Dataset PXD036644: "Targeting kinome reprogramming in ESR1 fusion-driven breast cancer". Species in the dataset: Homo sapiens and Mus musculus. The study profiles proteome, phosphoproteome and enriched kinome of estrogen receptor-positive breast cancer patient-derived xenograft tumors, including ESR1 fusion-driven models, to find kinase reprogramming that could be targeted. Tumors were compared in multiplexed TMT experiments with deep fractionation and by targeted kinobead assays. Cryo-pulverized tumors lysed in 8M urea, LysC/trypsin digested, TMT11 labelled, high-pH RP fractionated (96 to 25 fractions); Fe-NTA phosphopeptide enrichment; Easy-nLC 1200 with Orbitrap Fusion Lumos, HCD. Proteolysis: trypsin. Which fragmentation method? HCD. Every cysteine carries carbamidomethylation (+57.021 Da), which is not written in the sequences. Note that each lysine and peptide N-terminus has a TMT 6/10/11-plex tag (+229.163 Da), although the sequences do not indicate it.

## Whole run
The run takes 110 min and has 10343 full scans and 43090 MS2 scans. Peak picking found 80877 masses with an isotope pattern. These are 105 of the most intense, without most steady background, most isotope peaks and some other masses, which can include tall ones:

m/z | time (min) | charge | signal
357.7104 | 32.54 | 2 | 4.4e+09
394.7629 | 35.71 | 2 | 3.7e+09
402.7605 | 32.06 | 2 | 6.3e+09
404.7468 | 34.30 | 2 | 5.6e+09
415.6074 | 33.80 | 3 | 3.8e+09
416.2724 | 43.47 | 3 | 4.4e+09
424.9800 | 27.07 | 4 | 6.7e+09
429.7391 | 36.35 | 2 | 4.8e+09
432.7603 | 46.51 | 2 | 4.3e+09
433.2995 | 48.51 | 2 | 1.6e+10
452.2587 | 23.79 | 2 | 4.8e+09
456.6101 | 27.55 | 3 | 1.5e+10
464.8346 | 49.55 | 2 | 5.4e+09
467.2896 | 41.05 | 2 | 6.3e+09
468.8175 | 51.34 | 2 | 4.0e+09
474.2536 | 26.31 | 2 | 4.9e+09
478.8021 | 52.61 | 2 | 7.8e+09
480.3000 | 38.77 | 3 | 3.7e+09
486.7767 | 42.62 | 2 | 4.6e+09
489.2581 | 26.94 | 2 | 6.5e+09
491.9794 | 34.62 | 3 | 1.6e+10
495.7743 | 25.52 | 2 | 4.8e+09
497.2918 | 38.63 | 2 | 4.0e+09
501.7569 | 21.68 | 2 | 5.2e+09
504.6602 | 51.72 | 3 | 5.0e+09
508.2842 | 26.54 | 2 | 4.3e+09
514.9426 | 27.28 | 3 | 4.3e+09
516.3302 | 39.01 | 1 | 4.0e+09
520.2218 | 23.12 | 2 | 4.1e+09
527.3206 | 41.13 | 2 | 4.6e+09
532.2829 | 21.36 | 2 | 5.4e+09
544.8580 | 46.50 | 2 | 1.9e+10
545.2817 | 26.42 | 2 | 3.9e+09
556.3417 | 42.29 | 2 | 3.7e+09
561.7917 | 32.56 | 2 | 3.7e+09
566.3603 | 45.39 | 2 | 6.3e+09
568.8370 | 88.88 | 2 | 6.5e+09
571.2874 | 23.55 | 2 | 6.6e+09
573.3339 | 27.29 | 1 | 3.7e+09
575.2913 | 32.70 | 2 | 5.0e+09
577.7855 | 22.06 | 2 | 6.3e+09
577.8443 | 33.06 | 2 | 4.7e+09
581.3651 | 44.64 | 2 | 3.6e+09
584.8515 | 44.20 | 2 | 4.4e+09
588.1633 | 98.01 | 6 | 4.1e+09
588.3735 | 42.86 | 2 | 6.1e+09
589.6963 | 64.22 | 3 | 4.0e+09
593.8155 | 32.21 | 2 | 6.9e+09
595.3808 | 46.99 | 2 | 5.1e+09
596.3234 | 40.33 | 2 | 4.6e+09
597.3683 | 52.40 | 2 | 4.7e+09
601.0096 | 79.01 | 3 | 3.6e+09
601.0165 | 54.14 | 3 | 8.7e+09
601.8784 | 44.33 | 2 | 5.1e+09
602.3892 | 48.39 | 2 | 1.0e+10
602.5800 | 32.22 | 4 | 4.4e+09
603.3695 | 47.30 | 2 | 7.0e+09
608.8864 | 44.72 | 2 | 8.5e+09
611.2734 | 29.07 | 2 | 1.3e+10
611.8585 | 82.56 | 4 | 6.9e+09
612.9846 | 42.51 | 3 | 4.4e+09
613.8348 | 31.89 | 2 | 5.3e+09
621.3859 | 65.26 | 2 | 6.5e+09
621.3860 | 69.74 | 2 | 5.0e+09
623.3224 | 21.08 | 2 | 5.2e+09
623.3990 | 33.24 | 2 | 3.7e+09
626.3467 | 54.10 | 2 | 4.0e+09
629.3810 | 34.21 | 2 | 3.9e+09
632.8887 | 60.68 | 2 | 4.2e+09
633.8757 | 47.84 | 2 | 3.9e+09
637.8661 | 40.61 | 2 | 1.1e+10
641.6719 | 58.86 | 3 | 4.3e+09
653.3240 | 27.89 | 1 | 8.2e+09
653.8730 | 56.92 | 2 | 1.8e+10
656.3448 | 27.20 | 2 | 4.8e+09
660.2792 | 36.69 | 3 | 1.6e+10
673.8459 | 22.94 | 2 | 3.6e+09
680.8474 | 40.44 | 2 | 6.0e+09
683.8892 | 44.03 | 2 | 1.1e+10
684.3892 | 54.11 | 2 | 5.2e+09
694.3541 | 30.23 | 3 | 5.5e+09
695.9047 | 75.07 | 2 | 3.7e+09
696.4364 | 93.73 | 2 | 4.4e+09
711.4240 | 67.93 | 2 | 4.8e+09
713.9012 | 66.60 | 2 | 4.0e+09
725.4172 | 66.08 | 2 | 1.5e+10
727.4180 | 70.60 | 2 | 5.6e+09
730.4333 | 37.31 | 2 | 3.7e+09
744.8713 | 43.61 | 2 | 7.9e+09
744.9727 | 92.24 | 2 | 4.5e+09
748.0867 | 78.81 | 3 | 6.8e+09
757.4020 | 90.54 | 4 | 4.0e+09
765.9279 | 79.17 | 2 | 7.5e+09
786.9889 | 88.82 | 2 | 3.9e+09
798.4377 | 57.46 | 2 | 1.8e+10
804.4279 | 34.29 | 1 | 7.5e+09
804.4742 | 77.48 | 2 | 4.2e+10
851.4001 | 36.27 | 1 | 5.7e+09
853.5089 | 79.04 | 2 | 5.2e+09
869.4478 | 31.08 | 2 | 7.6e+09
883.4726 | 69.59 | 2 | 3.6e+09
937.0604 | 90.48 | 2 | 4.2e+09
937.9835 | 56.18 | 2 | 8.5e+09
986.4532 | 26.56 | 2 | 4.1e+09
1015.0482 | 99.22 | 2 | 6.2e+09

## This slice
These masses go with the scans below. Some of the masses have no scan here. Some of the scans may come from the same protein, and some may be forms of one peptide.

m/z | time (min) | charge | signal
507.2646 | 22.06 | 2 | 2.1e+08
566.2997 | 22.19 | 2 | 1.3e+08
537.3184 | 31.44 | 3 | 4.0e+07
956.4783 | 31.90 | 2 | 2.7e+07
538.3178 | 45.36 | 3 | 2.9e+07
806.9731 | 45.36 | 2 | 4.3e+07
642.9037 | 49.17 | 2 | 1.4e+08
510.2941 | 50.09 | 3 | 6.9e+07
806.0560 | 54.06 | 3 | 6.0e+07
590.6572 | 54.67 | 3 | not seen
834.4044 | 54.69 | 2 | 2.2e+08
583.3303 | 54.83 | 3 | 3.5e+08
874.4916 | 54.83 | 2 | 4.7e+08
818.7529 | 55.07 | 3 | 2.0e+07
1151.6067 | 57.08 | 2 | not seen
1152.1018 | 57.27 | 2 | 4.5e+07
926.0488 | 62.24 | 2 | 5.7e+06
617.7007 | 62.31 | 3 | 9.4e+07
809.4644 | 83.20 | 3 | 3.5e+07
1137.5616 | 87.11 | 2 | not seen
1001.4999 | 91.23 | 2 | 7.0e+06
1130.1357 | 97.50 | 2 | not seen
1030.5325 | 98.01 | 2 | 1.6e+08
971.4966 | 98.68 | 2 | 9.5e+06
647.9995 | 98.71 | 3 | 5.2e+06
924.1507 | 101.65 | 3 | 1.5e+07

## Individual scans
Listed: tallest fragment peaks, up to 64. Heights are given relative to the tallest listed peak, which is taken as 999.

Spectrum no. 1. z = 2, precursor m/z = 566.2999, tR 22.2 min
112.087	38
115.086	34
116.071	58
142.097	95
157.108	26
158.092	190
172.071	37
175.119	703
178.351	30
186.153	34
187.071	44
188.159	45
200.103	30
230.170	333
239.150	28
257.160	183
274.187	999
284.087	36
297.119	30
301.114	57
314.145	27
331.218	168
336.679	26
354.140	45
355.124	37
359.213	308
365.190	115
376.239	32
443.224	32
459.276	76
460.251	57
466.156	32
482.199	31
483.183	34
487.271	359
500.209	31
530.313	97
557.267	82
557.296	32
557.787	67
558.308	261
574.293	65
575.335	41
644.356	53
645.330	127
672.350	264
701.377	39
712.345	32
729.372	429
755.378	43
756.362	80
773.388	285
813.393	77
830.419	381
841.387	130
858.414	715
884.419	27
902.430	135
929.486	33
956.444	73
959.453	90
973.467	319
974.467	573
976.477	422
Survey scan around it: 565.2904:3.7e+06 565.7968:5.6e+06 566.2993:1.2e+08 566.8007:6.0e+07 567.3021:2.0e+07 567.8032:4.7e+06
Peak annotations: y1 = 175.119, y2 = 274.187, y4 = 460.251, y5 = 574.293, y6 = 645.330, y7 = 773.388, b1 = 359.213, b2 = 487.271, b3 = 558.308, b4 = 672.350, b5 = 729.372, b6 = 858.414, y1-H2O = 157.108, y1-NH3 = 158.092, y2-NH3 = 257.160, y4-NH3 = 443.224, y5-NH3 = 557.267, y7-H2O = 755.378, y7-NH3 = 756.362, b5-NH3 = 712.345, b6-NH3 = 841.387, a1 = 331.218, a2 = 459.276, a3 = 530.313, a4 = 644.356, a5 = 701.377, a6 = 830.419, prec-H2O++ = 557.296, prec-NH3++ = 557.787, internal NG = 172.071, internal GE = 187.071, internal QA = 200.103, internal NGE = 301.114, internal QAN = 314.145, imm R-NH3 = 112.087, whole tag = 230.170
Assignment: EQANGEVR
Match confidence: 0.99
Source protein: Histone acetyltransferase p300 (EP300, Q09472, Homo sapiens) (or a close relative)

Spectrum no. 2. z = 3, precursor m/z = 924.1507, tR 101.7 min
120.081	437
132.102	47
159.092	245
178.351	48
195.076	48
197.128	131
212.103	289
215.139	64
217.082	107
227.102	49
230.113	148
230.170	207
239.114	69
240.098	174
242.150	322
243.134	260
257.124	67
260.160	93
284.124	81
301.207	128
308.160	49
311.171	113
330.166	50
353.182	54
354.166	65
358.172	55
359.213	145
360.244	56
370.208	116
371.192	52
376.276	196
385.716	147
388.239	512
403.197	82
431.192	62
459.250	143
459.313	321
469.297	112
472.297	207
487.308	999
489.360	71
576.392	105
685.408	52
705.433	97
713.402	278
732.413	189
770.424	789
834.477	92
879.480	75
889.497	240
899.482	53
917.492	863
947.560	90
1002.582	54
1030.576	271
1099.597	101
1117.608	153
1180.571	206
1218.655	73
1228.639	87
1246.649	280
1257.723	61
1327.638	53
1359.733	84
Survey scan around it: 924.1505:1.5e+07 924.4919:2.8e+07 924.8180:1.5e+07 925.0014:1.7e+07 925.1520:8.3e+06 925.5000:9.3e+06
Peak annotations: y1 = 376.276, y2 = 489.360, y3 = 576.392, y4 = 705.433, y5 = 834.477, y6 = 947.560, y9 = 1257.723, b1 = 359.213, b2 = 472.297, b4 = 732.413, b5 = 879.480, b8 = 1180.571, b9 = 1327.638, y10-H2O++ = 713.402, internal PNV = 311.171, internal ESI = 330.166, imm F = 120.081, imm W = 159.092, whole tag = 230.170
Assignment: ELPYFEGDFWPNVLEESIK
Match confidence: 0.99
Source protein: Histone acetyltransferase p300 (EP300, Q09472, Homo sapiens) (or a close relative)

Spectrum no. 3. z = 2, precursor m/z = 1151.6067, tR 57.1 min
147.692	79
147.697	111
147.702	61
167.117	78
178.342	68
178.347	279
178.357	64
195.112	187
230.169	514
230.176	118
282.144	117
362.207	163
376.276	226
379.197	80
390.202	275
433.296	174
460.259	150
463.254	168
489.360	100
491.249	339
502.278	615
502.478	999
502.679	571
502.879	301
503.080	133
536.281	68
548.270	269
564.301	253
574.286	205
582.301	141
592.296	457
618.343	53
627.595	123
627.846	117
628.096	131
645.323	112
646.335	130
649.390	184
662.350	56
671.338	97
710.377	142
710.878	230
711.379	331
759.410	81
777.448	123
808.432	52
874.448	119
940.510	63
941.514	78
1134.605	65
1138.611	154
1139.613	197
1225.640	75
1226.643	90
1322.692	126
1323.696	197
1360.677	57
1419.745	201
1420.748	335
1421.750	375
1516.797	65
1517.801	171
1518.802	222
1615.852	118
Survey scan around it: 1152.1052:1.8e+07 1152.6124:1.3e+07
Peak annotations: y1 = 376.276, y2 = 489.360, y3 = 649.390, y4 = 777.448, y5 = 940.510, y7 = 1138.611, y8 = 1225.640, y9 = 1322.692, y10 = 1419.745, y10++ = 710.377, y11 = 1516.797, b1 = 390.202, b2 = 491.249, b3 = 592.296, b3-H2O = 574.286, b4-H2O = 671.338, a1 = 362.207, a2 = 463.254, a3 = 564.301, internal PPS = 282.144, internal PPPS = 379.197, whole tag = 230.169, y10++ M+1 = 710.878, y10++ M+2 = 711.379, y7 M+1 = 1139.613, y8 M+1 = 1226.643, y9 M+1 = 1323.696, y10 M+1 = 1420.748, y10 M+2 = 1421.750
Assignment: CTTPPPPPSPTYQCLK
Match confidence: 0.90
Source protein: Plasminogen (Plg, P20918, Mus musculus)

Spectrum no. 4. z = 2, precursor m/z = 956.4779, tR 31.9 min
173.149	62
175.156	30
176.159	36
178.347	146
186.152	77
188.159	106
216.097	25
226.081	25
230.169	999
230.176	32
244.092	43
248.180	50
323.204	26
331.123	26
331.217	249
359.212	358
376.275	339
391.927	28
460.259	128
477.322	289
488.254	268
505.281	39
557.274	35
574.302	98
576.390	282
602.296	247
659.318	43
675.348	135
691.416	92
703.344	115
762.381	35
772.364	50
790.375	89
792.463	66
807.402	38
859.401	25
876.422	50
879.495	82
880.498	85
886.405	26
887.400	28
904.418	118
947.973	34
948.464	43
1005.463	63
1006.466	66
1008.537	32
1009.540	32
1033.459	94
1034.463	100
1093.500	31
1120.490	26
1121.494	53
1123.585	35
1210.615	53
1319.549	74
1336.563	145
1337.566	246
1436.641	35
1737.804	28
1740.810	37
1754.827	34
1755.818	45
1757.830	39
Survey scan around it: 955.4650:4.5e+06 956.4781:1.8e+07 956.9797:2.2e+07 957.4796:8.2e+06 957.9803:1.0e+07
Peak annotations: y1 = 376.275, y2 = 477.322, y3 = 576.390, y4 = 691.416, y5 = 792.463, y6 = 879.495, y7 = 1008.537, b1 = 359.212, b2 = 488.254, b3 = 602.296, b4 = 703.344, b5 = 790.375, b6 = 904.418, b7 = 1033.459, b8 = 1120.490, b10 = 1336.563, b5-H2O = 772.364, b6-H2O = 886.405, b10-NH3 = 1319.549, a1 = 331.217, a2 = 460.259, a3 = 574.302, a4 = 675.348, a5 = 762.381, a6 = 876.422, a7 = 1005.463, prec-NH3++ = 947.973, internal NT = 216.097, internal EN-H2O = 226.081, internal EN = 244.092, internal SNE = 331.123, whole tag = 230.169, y6 M+1 = 880.498, a7 M+1 = 1006.466, y7 M+1 = 1009.540, b7 M+1 = 1034.463
Assignment: EENTSNESTDVTK
Match confidence: 0.99
Source protein: Histone acetyltransferase p300 (EP300, Q09472, Homo sapiens)

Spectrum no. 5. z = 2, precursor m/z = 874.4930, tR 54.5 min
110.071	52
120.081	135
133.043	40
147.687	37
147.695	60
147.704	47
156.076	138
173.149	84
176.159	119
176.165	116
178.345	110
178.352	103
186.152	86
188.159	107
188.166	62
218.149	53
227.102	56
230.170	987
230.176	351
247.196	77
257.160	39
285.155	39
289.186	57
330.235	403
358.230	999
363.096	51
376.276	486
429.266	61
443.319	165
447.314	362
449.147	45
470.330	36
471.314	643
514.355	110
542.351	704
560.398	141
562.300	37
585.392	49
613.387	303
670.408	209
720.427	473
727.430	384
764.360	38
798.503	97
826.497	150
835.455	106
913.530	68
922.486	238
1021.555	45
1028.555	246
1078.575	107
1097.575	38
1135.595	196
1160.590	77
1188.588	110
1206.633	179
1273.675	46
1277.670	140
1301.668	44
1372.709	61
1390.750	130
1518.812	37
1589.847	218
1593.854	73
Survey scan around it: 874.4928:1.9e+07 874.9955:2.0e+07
Peak annotations: y1 = 376.276, y2 = 447.314, y3 = 560.398, y4 = 720.427, y5 = 835.455, y6 = 922.486, y7 = 1021.555, y8 = 1078.575, y9 = 1135.595, y10 = 1206.633, y11 = 1277.670, y12 = 1390.750, b1 = 358.230, b2 = 471.314, b3 = 542.351, b4 = 613.387, b5 = 670.408, b6 = 727.430, b7 = 826.497, b8 = 913.530, b9 = 1028.555, b10 = 1188.588, b11 = 1301.668, b12 = 1372.709, a1 = 330.235, a2 = 443.319, a3 = 514.355, a4 = 585.392, a7 = 798.503, a10 = 1160.590, a11 = 1273.675, internal AGGV = 285.155, internal SDC = 363.096, imm C(cam) = 133.043, whole tag = 230.170
Assignment: QLAAGGVSDCLAK
Match confidence: 0.99
Source protein: Plasminogen (Plg, P20918, Mus musculus)

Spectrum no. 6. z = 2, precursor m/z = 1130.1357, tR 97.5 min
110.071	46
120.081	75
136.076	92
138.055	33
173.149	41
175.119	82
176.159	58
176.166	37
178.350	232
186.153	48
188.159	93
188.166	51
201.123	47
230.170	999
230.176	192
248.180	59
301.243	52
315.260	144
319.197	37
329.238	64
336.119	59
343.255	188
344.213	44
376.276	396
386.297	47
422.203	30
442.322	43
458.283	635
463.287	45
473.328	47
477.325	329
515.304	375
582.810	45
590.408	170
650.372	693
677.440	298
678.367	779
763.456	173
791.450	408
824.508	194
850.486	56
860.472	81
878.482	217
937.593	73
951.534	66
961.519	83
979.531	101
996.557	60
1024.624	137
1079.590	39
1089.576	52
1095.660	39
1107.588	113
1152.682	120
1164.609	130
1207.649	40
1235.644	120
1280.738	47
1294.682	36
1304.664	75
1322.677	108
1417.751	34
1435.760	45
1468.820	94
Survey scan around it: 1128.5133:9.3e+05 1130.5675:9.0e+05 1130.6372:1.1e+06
Peak annotations: y1 = 376.276, y2 = 477.325, y3 = 590.408, y4 = 677.440, y5 = 824.508, y6 = 937.593, y7 = 1024.624, y8 = 1095.660, y9 = 1152.682, y10 = 1280.738, y12 = 1468.820, b1 = 343.255, b2 = 458.283, b3 = 515.304, b4 = 678.367, b5 = 791.450, b6 = 878.482, b7 = 979.531, b8 = 1107.588, b9 = 1164.609, b10 = 1235.644, b11 = 1322.677, b12 = 1435.760, b6-H2O = 860.472, b7-H2O = 961.519, b8-H2O = 1089.576, b11-H2O = 1304.664, b12-H2O = 1417.751, a1 = 315.260, a4 = 650.372, a5 = 763.456, a6 = 850.486, a7 = 951.534, a8 = 1079.590, a10 = 1207.649, a11 = 1294.682, internal IS = 201.123, internal DGY = 336.119, imm F = 120.081, imm Y = 136.076, whole tag = 230.170
Assignment: LDGYISTQGASLFSLTK
Match confidence: 0.99
Source protein: Plasminogen (Plg, P20918, Mus musculus)

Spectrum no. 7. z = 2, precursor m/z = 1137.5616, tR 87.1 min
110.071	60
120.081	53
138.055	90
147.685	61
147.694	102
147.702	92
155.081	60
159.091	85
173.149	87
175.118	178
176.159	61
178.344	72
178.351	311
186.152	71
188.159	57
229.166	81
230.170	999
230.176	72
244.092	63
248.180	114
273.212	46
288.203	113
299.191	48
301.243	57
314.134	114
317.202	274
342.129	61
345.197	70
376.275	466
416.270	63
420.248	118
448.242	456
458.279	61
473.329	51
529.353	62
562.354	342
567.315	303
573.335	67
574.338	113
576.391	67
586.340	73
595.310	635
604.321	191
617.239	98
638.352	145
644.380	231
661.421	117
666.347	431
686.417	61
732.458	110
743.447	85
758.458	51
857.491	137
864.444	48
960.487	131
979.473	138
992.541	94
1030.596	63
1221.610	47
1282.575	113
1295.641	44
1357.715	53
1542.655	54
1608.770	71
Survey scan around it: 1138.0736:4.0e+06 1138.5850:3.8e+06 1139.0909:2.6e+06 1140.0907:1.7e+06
Peak annotations: y1 = 376.275, y2 = 562.354, y3 = 661.421, y4 = 732.458, y6 = 992.541, y9 = 1295.641, y12 = 1608.770, b1 = 317.202, b2 = 448.242, b3 = 595.310, b4 = 666.347, b6 = 864.444, b7 = 979.473, b10 = 1282.575, b12 = 1542.655, a2 = 420.248, a3 = 567.315, a4 = 638.352, internal PTD = 314.134, internal PTDTSD = 617.239, imm F = 120.081, imm W = 159.091, whole tag = 230.170
Assignment: SMFAPTDTSDMEAVWK
Match confidence: 0.99
Source protein: Vesicle-associated membrane protein-associated protein B/C (VAPB, O95292, Homo sapiens)

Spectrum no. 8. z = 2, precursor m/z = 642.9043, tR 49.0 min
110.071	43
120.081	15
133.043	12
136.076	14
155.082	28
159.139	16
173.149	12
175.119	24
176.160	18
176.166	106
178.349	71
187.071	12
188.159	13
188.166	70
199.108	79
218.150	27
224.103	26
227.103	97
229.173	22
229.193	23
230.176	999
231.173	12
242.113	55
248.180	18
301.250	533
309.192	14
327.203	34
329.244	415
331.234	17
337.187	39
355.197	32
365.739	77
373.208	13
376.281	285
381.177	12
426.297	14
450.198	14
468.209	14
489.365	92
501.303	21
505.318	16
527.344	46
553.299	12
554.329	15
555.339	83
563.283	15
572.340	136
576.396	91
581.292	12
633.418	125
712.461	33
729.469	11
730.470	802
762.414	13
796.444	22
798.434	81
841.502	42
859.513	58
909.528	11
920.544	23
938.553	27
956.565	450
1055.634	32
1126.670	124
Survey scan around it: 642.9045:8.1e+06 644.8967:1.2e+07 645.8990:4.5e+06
Peak annotations: y1 = 376.281, y2 = 489.365, y3 = 576.396, y4 = 633.418, y5 = 730.470, y5++ = 365.739, y6 = 859.513, y7 = 956.565, b1 = 329.244, b2 = 426.297, b3 = 555.339, b6 = 796.444, b7 = 909.528, y5-H2O = 712.461, y6-H2O = 841.502, y7-H2O = 938.553, a1 = 301.250, a3 = 527.344, internal PG = 155.082, internal PE-CO = 199.108, internal PGS-H2O = 224.103, internal PE = 227.103, internal PGS = 242.113, internal PGSI = 355.197, internal PEPG = 381.177, internal PEPGS = 468.209
Assignment: VPEPGSIK
Match confidence: 0.90
Source protein: Small proline-rich protein 3 (SPRR3, Q9UBC9, Homo sapiens)

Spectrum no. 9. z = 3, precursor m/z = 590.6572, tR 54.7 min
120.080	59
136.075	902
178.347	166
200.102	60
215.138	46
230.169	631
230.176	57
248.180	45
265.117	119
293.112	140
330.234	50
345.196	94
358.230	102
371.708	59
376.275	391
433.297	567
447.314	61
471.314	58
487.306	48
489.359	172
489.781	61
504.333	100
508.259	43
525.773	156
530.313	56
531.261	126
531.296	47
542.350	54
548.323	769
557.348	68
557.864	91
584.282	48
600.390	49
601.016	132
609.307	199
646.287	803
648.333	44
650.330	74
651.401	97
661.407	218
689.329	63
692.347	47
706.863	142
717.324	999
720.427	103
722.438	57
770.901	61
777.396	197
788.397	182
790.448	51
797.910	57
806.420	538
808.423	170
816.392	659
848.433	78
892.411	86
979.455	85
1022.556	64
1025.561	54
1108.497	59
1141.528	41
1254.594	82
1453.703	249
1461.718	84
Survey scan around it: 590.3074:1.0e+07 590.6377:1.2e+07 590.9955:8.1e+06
Peak annotations: y1 = 376.275, y2 = 447.314, y4 = 720.427, y11++ = 650.330, b1 = 358.230, b2 = 471.314, b3 = 542.350, a1 = 330.234, whole tag = 230.169
Assignment: QLAAGGVSDCLAK plus a sodium ion in place of a proton (+21.982 Da), site not determined
Match confidence: 0.40
Source protein: Plasminogen (Plg, P20918, Mus musculus), if the peptide is right

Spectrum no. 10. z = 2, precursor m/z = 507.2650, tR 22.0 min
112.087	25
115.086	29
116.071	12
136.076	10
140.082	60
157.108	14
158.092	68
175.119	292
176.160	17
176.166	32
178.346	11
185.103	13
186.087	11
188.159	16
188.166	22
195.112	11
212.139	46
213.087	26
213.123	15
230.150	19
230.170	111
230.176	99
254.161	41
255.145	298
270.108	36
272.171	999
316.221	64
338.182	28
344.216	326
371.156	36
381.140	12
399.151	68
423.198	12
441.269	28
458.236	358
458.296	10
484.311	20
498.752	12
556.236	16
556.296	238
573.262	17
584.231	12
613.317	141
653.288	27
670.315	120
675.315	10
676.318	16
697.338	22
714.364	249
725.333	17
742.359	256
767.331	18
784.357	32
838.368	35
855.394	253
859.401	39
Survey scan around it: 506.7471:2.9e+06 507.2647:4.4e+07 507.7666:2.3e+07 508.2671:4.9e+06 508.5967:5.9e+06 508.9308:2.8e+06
Peak annotations: y1 = 175.119, y2 = 272.171, y4 = 458.236, y5 = 573.262, y6 = 670.315, b1 = 344.216, b2 = 441.269, b3 = 556.296, b4 = 613.317, b5 = 742.359, y1-H2O = 157.108, y1-NH3 = 158.092, y2-H2O = 254.161, y2-NH3 = 255.145, y5-NH3 = 556.236, y6-NH3 = 653.288, b5-NH3 = 725.333, a1 = 316.221, a5 = 714.364, prec-NH3++ = 498.752, internal PD = 213.087, internal PDG = 270.108, internal PDGE = 399.151, imm R-NH3 = 112.087, whole tag = 230.170
Assignment: NPDGEPR
Match confidence: 0.99
Source protein: Plasminogen (Plg, P20918, Mus musculus)

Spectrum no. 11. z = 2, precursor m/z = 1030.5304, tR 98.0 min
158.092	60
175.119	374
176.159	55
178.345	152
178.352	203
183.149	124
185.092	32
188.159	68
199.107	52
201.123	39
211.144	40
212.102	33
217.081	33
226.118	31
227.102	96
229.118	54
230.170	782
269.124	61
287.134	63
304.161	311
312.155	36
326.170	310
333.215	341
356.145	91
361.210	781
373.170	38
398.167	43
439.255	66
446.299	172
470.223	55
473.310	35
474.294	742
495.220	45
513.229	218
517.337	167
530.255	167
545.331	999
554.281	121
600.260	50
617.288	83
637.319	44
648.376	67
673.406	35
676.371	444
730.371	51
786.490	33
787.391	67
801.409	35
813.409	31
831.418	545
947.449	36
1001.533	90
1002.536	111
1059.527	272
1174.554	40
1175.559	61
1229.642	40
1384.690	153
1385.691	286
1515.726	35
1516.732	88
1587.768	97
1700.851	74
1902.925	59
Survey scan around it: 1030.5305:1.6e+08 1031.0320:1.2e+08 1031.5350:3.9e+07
Peak annotations: y1 = 175.119, y2 = 304.161, y4 = 530.255, y5 = 617.288, y6 = 730.371, y7 = 831.418, y9 = 1059.527, y10 = 1174.554, y12 = 1384.690, y13 = 1515.726, b1 = 361.210, b2 = 474.294, b3 = 545.331, b4 = 676.371, b7 = 1001.533, b9 = 1229.642, y1-NH3 = 158.092, y2-NH3 = 287.134, y4-NH3 = 513.229, y5-NH3 = 600.260, y7-H2O = 813.409, a1 = 333.215, a2 = 446.299, a3 = 517.337, a4 = 648.376, internal PI-CO = 183.149, internal SP = 185.092, internal PE-CO = 199.107, internal LS = 201.123, internal PI = 211.144, internal DT = 217.081, internal PE = 227.102, internal ID = 229.118, internal PID = 326.170, internal PEE = 356.145, internal PIDL = 439.255, internal PIDLD = 554.281, whole tag = 230.170, b7 M+1 = 1002.536
Assignment: MLAMPIDLDTLSPEER
Match confidence: 0.99
Source protein: Large ribosomal subunit protein mL55 (MRPL55, Q7Z7F7, Homo sapiens)

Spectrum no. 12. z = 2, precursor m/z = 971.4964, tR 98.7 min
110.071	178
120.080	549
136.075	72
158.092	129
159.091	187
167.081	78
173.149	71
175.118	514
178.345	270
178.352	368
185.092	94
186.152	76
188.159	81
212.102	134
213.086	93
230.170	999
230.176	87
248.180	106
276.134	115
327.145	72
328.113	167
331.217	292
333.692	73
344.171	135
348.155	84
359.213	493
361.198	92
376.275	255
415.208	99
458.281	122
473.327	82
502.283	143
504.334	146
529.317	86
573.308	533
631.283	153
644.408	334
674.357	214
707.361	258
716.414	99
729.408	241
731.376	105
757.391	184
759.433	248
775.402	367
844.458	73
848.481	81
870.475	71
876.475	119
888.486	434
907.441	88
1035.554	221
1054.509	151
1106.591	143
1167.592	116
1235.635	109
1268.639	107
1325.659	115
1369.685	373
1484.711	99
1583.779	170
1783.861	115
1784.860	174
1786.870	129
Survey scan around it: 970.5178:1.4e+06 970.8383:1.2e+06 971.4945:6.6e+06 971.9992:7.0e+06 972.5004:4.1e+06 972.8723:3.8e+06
Peak annotations: y1 = 175.118, y2 = 361.198, y5 = 707.361, y7 = 907.441, y8 = 1054.509, y9 = 1167.592, y10 = 1268.639, y11 = 1369.685, y12 = 1484.711, y13 = 1583.779, b1 = 359.213, b2 = 458.281, b3 = 573.308, b4 = 674.357, b5 = 775.402, b6 = 888.486, b7 = 1035.554, b8 = 1106.591, b9 = 1235.635, y1-NH3 = 158.092, y2-NH3 = 344.171, y3-NH3 = 415.208, b5-H2O = 757.391, b6-H2O = 870.475, a1 = 331.217, internal FQ = 276.134, internal FAE = 348.155, imm F = 120.080, imm W = 159.091, whole tag = 230.170
Assignment: EVDTTLFAEFQAWR
Match confidence: 0.99
Source protein: Guanine nucleotide exchange factor for Rab-3A (Rab3il1, Q8VDV3, Mus musculus)

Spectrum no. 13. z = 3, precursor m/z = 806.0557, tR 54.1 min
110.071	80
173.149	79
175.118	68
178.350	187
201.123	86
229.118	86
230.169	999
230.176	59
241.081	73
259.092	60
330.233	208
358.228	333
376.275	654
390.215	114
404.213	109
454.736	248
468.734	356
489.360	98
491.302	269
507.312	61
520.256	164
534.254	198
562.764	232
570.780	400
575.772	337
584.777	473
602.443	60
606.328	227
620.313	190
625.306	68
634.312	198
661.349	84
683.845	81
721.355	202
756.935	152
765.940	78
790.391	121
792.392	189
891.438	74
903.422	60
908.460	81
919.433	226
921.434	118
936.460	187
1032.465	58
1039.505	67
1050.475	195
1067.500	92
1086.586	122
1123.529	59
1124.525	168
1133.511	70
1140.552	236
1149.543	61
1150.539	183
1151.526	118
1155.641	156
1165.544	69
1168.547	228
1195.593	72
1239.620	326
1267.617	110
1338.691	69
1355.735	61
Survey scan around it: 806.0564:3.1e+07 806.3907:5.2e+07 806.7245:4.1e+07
Peak annotations: y1 = 376.275, y2 = 491.302, y3 = 606.328, y4 = 721.355, y5 = 792.392, y6 = 921.434, y7 = 1050.475, y8 = 1149.543, b4++ = 404.213, b5 = 936.460, b5++ = 468.734, b6 = 1067.500, b6++ = 534.254, b7 = 1168.547, b7++ = 584.777, b8 = 1267.617, b8++ = 634.312, b9++ = 683.845, y6-H2O = 903.422, y7-H2O = 1032.465, b3-NH3 = 661.349, b4-NH3 = 790.391, b5-NH3 = 919.433, b7-H2O = 1150.539, b7-NH3 = 1151.526, b7-H2O++ = 575.772, b8-H2O++ = 625.306, a5 = 908.460, a6 = 1039.505, a7 = 1140.552, a8 = 1239.620, internal TV = 201.123, internal VE = 229.118, internal EE-H2O = 241.081, internal EE = 259.092, whole tag = 230.169
Assignment: YREEEMTVVEEADDDK
Match confidence: 0.99
Source protein: Beta-catenin-like protein 1 (CTNNBL1, Q8WYA6, Homo sapiens)

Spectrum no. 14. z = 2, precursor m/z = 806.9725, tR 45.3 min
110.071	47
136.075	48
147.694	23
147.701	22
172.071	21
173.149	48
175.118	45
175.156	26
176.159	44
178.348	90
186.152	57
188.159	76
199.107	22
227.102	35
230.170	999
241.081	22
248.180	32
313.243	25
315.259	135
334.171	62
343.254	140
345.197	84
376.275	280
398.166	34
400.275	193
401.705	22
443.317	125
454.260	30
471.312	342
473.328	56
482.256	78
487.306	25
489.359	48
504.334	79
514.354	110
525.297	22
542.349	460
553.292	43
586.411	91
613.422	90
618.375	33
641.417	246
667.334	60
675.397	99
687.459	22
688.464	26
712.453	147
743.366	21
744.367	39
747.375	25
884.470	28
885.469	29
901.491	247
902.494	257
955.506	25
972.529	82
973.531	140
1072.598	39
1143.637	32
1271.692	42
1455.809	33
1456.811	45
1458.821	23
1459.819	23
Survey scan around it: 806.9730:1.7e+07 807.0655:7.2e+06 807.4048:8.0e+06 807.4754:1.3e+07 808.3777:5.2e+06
Peak annotations: y1 = 376.275, y2 = 504.334, y3 = 618.375, y4 = 675.397, y6 = 901.491, y7 = 972.529, b1 = 343.254, b2 = 400.275, b3 = 471.312, b4 = 542.349, b5 = 641.417, b6 = 712.453, y2-NH3 = 487.306, y6-NH3 = 884.470, y7-NH3 = 955.506, a1 = 315.259, a3 = 443.317, a4 = 514.354, a5 = 613.422, internal GN = 172.071, internal PE-CO = 199.107, internal PE = 227.102, internal PEGN = 398.166, whole tag = 230.170, y6-NH3 M+1 = 885.469, y6 M+1 = 902.494
Assignment: LGAAVAPEGNQK
Match confidence: 0.99
Source protein: Distal membrane-arm assembly complex protein 2 (DMAC2, Q9NW81, Homo sapiens)

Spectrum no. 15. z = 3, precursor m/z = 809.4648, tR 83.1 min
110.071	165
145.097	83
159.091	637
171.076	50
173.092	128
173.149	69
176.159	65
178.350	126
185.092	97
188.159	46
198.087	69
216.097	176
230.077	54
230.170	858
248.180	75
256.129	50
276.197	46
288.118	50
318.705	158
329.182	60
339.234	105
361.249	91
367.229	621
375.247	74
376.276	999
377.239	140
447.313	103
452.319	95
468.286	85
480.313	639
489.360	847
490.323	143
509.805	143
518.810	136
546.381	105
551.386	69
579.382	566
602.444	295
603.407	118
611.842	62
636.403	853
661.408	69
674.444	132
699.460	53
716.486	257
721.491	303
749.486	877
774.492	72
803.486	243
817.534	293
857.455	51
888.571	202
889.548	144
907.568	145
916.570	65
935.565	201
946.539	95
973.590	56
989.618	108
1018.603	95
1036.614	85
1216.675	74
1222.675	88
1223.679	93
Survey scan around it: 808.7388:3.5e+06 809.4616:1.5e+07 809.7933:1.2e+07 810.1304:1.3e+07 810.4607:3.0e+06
Peak annotations: y1 = 376.276, y2 = 489.360, y3 = 602.444, y4 = 716.486, y5 = 817.534, y6 = 888.571, y7 = 989.618, b1 = 367.229, b2 = 480.313, b3 = 579.382, b4 = 636.403, b4++ = 318.705, b5 = 749.486, b5++ = 375.247, b6 = 935.565, b6++ = 468.286, b7 = 1036.614, b7++ = 518.810, b9 = 1222.675, b9++ = 611.842, y4-NH3 = 699.460, b7-H2O = 1018.603, b7-H2O++ = 509.805, a1 = 339.234, a2 = 452.319, a3 = 551.386, a5 = 721.491, a6 = 907.568, internal TA-CO = 145.097, internal TA = 173.092, internal NT-H2O = 198.087, internal NT = 216.097, internal DN = 230.077, internal TAD = 288.118, internal TNL = 329.182, imm H = 110.071, imm W = 159.091, whole tag = 230.170, b9 M+1 = 1223.679
Assignment: HLVGLWTADNTTATNLLK
Match confidence: 0.99
Source protein: DnaJ heat shock protein family (Hsp40) member C13 (Dnajc13, D4AFX7, Mus musculus)

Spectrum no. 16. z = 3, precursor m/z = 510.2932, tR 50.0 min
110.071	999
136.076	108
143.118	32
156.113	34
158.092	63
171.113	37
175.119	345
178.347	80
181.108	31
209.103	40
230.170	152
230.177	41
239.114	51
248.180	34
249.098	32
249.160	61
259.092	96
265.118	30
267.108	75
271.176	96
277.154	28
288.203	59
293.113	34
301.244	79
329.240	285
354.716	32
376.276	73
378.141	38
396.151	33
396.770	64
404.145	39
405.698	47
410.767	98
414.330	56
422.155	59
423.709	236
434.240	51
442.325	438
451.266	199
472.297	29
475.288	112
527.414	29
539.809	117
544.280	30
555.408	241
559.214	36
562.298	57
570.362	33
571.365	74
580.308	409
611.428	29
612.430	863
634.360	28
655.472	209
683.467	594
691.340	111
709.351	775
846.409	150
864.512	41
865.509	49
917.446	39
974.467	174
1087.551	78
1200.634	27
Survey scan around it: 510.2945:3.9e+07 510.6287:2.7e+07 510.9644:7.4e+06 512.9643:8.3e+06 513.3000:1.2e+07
Peak annotations: y1 = 175.119, y2 = 288.203, y3 = 451.266, y4 = 580.308, y5 = 709.351, y6 = 846.409, y6++ = 423.709, y7 = 917.446, y8 = 974.467, y9 = 1087.551, y9++ = 544.280, y10 = 1200.634, b1 = 329.240, b2 = 442.325, b3 = 555.408, b4 = 612.430, b5 = 683.467, b6++ = 410.767, b7++ = 475.288, b8++ = 539.809, y1-NH3 = 158.092, y2-NH3 = 271.176, y3-NH3 = 434.240, y4-H2O = 562.298, y5-H2O = 691.340, a1 = 301.244, a2 = 414.330, a3 = 527.414, a5 = 655.472, internal LG-CO = 143.118, internal LG = 171.113, internal AH-CO = 181.108, internal AH = 209.103, internal HE-CO = 239.114, internal HE-H2O = 249.098, internal YI-CO = 249.160, internal EE = 259.092, internal EY-CO = 265.118, internal HE = 267.108, internal YI = 277.154, internal EY = 293.113, internal HEE-H2O = 378.141, internal HEE = 396.151, internal EEY-H2O = 404.145, internal EEY = 422.155, internal HEEY = 559.214, imm H = 110.071, imm Y = 136.076, whole tag = 230.170
Assignment: VILGAHEEYIR
Match confidence: 0.99
Source protein: Plasminogen (Plg, P20918, Mus musculus)

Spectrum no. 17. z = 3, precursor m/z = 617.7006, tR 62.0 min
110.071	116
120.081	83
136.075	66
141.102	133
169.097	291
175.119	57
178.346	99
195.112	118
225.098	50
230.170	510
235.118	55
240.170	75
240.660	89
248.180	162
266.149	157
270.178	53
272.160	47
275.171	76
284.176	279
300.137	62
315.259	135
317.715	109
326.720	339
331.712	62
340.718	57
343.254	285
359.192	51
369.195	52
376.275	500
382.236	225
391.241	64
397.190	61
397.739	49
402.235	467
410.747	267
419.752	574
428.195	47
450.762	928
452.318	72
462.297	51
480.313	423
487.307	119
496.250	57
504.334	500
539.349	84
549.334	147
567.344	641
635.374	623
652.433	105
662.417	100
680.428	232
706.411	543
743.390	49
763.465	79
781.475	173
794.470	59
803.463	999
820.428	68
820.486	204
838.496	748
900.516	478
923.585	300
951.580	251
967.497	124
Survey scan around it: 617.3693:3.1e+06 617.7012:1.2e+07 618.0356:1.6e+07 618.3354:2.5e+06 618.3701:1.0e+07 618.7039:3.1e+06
Peak annotations: y1 = 376.275, y2 = 504.334, y3 = 635.374, y4 = 706.411, y5 = 803.463, y5++ = 402.235, y6 = 900.516, y6++ = 450.762, b1 = 343.254, b2 = 480.313, b2++ = 240.660, b3 = 567.344, b3++ = 284.176, b4 = 680.428, b4++ = 340.718, b5 = 781.475, b5++ = 391.241, b6 = 838.496, b6++ = 419.752, b7 = 951.580, y2-NH3 = 487.307, b2-H2O = 462.297, b3-H2O = 549.334, b3-H2O++ = 275.171, b4-H2O = 662.417, b4-H2O++ = 331.712, b5-H2O = 763.465, b5-H2O++ = 382.236, b6-H2O = 820.486, b6-H2O++ = 410.747, a1 = 315.259, a2 = 452.318, a3 = 539.349, a4 = 652.433, a7 = 923.585, internal PA-CO = 141.102, internal PA = 169.097, internal PP = 195.112, internal HS = 225.098, internal PPA = 266.149, internal ITG = 272.160, internal PAM = 300.137, internal SITG = 359.192, internal PPAM = 397.190, internal PAMQ = 428.195, imm H = 110.071, whole tag = 230.170
Assignment: IHSITGLPPAMQK
Match confidence: 0.99
Source protein: Ubiquitin domain-containing protein UBFD1 (UBFD1, O14562, Homo sapiens)

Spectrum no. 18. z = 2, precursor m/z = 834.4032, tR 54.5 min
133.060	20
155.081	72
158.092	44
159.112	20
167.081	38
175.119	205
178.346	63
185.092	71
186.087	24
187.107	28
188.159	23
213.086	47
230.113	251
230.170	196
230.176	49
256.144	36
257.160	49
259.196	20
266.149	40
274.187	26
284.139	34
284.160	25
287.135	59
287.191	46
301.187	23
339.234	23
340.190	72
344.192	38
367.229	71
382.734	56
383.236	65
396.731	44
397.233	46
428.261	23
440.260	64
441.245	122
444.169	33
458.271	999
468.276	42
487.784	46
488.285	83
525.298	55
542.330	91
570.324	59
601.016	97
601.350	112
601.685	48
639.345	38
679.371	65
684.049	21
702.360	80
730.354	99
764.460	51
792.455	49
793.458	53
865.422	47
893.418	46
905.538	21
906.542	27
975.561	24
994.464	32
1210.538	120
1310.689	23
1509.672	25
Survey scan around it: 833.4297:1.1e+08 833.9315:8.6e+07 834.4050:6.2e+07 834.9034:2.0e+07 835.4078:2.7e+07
Peak annotations: y1 = 175.119, y2 = 274.187, y4 = 458.271, b1 = 287.191, b3 = 570.324, b4 = 730.354, b5 = 893.418, b6 = 994.464, b8 = 1210.538, y1-NH3 = 158.092, y2-NH3 = 257.160, y3-NH3 = 344.192, y4-H2O = 440.260, y4-NH3 = 441.245, a1 = 259.196, a3 = 542.330, a4 = 702.360, a5 = 865.422, internal SV-CO = 159.112, internal PS-H2O = 167.081, internal PS = 185.092, internal SV = 187.107, internal DP = 213.086, internal PW-CO = 256.144, internal PSV-H2O = 266.149, internal PW = 284.139, internal PSV = 284.160, internal PWC = 444.169, whole tag = 230.170
Assignment: GPWCYTTDPSVR
Match confidence: 0.99
Source protein: Plasminogen (Plg, P20918, Mus musculus)

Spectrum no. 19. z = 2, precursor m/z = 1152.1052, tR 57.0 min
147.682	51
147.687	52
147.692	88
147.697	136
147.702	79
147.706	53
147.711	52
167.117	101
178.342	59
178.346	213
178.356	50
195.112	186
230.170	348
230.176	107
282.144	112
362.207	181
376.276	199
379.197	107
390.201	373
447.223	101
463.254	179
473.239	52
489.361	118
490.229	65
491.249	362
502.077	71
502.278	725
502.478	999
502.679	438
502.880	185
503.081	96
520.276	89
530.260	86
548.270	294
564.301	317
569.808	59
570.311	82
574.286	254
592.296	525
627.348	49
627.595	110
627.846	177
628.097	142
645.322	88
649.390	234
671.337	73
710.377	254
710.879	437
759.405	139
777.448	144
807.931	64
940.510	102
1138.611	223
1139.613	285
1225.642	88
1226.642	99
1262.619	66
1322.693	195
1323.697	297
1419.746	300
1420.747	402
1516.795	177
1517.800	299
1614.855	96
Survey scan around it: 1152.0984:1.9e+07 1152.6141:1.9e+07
Peak annotations: y1 = 376.276, y2 = 489.361, y3 = 649.390, y4 = 777.448, y5 = 940.510, y7 = 1138.611, y8 = 1225.642, y9 = 1322.693, y10 = 1419.746, y10++ = 710.377, y11 = 1516.795, b1 = 390.201, b2 = 491.249, b3 = 592.296, b2-H2O = 473.239, b3-H2O = 574.286, b4-H2O = 671.337, a1 = 362.207, a2 = 463.254, a3 = 564.301, internal PPS = 282.144, internal PPPS = 379.197, internal PTYQ = 490.229, whole tag = 230.170, y10++ M+1 = 710.879, y7 M+1 = 1139.613, y8 M+1 = 1226.642, y9 M+1 = 1323.697, y10 M+1 = 1420.747, y11 M+1 = 1517.800
Assignment: CTTPPPPPSPTYQCLK at M+1
Match confidence: 0.99
Source protein: Plasminogen (Plg, P20918, Mus musculus)

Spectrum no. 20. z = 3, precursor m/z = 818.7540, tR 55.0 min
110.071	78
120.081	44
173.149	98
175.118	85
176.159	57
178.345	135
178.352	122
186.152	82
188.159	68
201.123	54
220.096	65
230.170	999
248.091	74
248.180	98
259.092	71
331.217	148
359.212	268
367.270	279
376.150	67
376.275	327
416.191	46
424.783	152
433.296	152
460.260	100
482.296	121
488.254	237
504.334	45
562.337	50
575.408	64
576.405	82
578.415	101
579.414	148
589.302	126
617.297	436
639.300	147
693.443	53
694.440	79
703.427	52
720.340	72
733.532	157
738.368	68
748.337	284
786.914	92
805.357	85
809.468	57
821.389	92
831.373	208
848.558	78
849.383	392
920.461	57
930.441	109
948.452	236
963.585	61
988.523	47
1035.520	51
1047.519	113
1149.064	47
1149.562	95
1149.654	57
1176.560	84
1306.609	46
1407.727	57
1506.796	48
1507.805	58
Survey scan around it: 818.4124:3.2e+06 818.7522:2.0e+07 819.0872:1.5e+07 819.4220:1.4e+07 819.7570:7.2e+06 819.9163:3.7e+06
Peak annotations: y1 = 376.275, y2 = 733.532, y2++ = 367.270, y3 = 848.558, y3++ = 424.783, y4 = 963.585, y4++ = 482.296, y6 = 1149.654, y8 = 1407.727, y9 = 1506.796, b1 = 359.212, b2 = 488.254, b3 = 617.297, b4 = 748.337, b5 = 849.383, b6 = 948.452, b7 = 1047.519, b8 = 1176.560, b5-H2O = 831.373, b6-H2O = 930.441, a1 = 331.217, a2 = 460.260, a3 = 589.302, a4 = 720.340, a5 = 821.389, a6 = 920.461, internal TV = 201.123, internal EE = 259.092, whole tag = 230.170, y9 M+1 = 1507.805
Assignment: EEEMTVVEEADDDKK
Match confidence: 0.99
Source protein: Beta-catenin-like protein 1 (CTNNBL1, Q8WYA6, Homo sapiens)

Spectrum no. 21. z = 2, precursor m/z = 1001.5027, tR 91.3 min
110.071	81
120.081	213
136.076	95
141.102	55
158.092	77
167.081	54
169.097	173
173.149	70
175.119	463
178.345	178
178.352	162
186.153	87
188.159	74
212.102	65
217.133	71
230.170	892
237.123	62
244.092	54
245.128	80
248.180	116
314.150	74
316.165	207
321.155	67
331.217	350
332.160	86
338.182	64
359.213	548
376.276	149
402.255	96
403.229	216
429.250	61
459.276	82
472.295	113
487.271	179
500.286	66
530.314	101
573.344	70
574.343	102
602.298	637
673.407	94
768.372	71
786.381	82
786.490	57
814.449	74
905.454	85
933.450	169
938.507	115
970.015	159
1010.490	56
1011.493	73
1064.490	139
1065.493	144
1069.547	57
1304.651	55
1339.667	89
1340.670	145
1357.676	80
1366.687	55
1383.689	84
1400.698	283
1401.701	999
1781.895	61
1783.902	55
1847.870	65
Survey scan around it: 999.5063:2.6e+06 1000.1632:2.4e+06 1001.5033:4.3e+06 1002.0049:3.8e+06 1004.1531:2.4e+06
Peak annotations: y1 = 175.119, y2 = 338.182, y8 = 938.507, y9 = 1069.547, y12 = 1400.698, b1 = 359.213, b2 = 487.271, b3 = 602.298, b5 = 786.381, b6 = 933.450, b7 = 1064.490, y1-NH3 = 158.092, y2-NH3 = 321.155, b5-H2O = 768.372, a1 = 331.217, a2 = 459.276, a6 = 905.454, internal PSF-H2O = 314.150, internal PAF = 316.165, internal PSF = 332.160, internal PAFL = 429.250, internal PAFLA = 500.286, imm F = 120.081, imm Y = 136.076, whole tag = 230.170, b7 M+1 = 1065.493
Assignment: EQDPSFMPAFLATYR
Match confidence: 0.99
Source protein: Ral guanine nucleotide dissociation stimulator-like 3 (RGL3, Q3MIN7, Homo sapiens)

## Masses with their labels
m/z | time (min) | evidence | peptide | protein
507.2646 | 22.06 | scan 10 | NPDGEPR | Plg
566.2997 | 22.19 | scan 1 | EQANGEVR | EP300 (or a close relative)
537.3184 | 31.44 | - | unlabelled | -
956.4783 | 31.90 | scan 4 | EENTSNESTDVTK | EP300
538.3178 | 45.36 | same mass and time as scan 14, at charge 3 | LGAAVAPEGNQK | DMAC2
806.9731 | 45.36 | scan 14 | LGAAVAPEGNQK | DMAC2
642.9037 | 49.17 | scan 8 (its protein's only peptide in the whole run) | VPEPGSIK | SPRR3 (rests on one peptide)
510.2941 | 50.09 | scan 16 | VILGAHEEYIR | Plg
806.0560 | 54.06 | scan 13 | YREEEMTVVEEADDDK | CTNNBL1
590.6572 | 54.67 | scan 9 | QLAAGGVSDCLAK + a sodium ion in place of a proton (+21.982 Da) (site open) (only a guess) | Plg, if the peptide is right
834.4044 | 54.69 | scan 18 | GPWCYTTDPSVR | Plg
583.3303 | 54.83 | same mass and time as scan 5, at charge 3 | QLAAGGVSDCLAK | Plg
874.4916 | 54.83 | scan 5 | QLAAGGVSDCLAK | Plg
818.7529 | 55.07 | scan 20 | EEEMTVVEEADDDKK | CTNNBL1
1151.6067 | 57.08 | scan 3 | CTTPPPPPSPTYQCLK | Plg
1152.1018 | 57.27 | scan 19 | CTTPPPPPSPTYQCLK at M+1 | Plg
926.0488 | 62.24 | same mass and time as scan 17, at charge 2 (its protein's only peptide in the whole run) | IHSITGLPPAMQK | UBFD1 (rests on one peptide)
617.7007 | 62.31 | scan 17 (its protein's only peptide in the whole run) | IHSITGLPPAMQK | UBFD1 (rests on one peptide)
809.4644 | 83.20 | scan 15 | HLVGLWTADNTTATNLLK | Dnajc13
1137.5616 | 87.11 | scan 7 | SMFAPTDTSDMEAVWK | VAPB
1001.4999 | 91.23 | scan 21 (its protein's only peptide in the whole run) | EQDPSFMPAFLATYR | RGL3 (rests on one peptide)
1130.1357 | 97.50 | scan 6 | LDGYISTQGASLFSLTK | Plg
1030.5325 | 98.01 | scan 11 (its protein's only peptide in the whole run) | MLAMPIDLDTLSPEER | MRPL55 (rests on one peptide)
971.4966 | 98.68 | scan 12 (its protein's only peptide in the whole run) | EVDTTLFAEFQAWR | Rab3il1 (rests on one peptide)
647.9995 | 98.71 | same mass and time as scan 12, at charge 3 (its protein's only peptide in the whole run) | EVDTTLFAEFQAWR | Rab3il1 (rests on one peptide)
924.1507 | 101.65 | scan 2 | ELPYFEGDFWPNVLEESIK | EP300 (or a close relative)

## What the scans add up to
- Scans 1, 2 and 4: 3 peptides of Histone acetyltransferase p300 (EP300, Q09472, Homo sapiens). These scans cover residues 355-362, 1500-1518 and 1530-1542 of its 2414 residues. 2 of the peptides could also come from a close relative.
- Scans 3, 5, 6, 10, 16, 18 and 19: 6 peptides of Plasminogen (Plg, P20918, Mus musculus). These scans cover residues 22-38, 40-52, 236-242, 262-277, 434-445 and 637-647 of its 812 residues. Scan 9 may belong here too.
- Scans 13 and 20: 2 peptides of Beta-catenin-like protein 1 (CTNNBL1, Q8WYA6, Homo sapiens). These scans cover residues 41-57 of its 563 residues.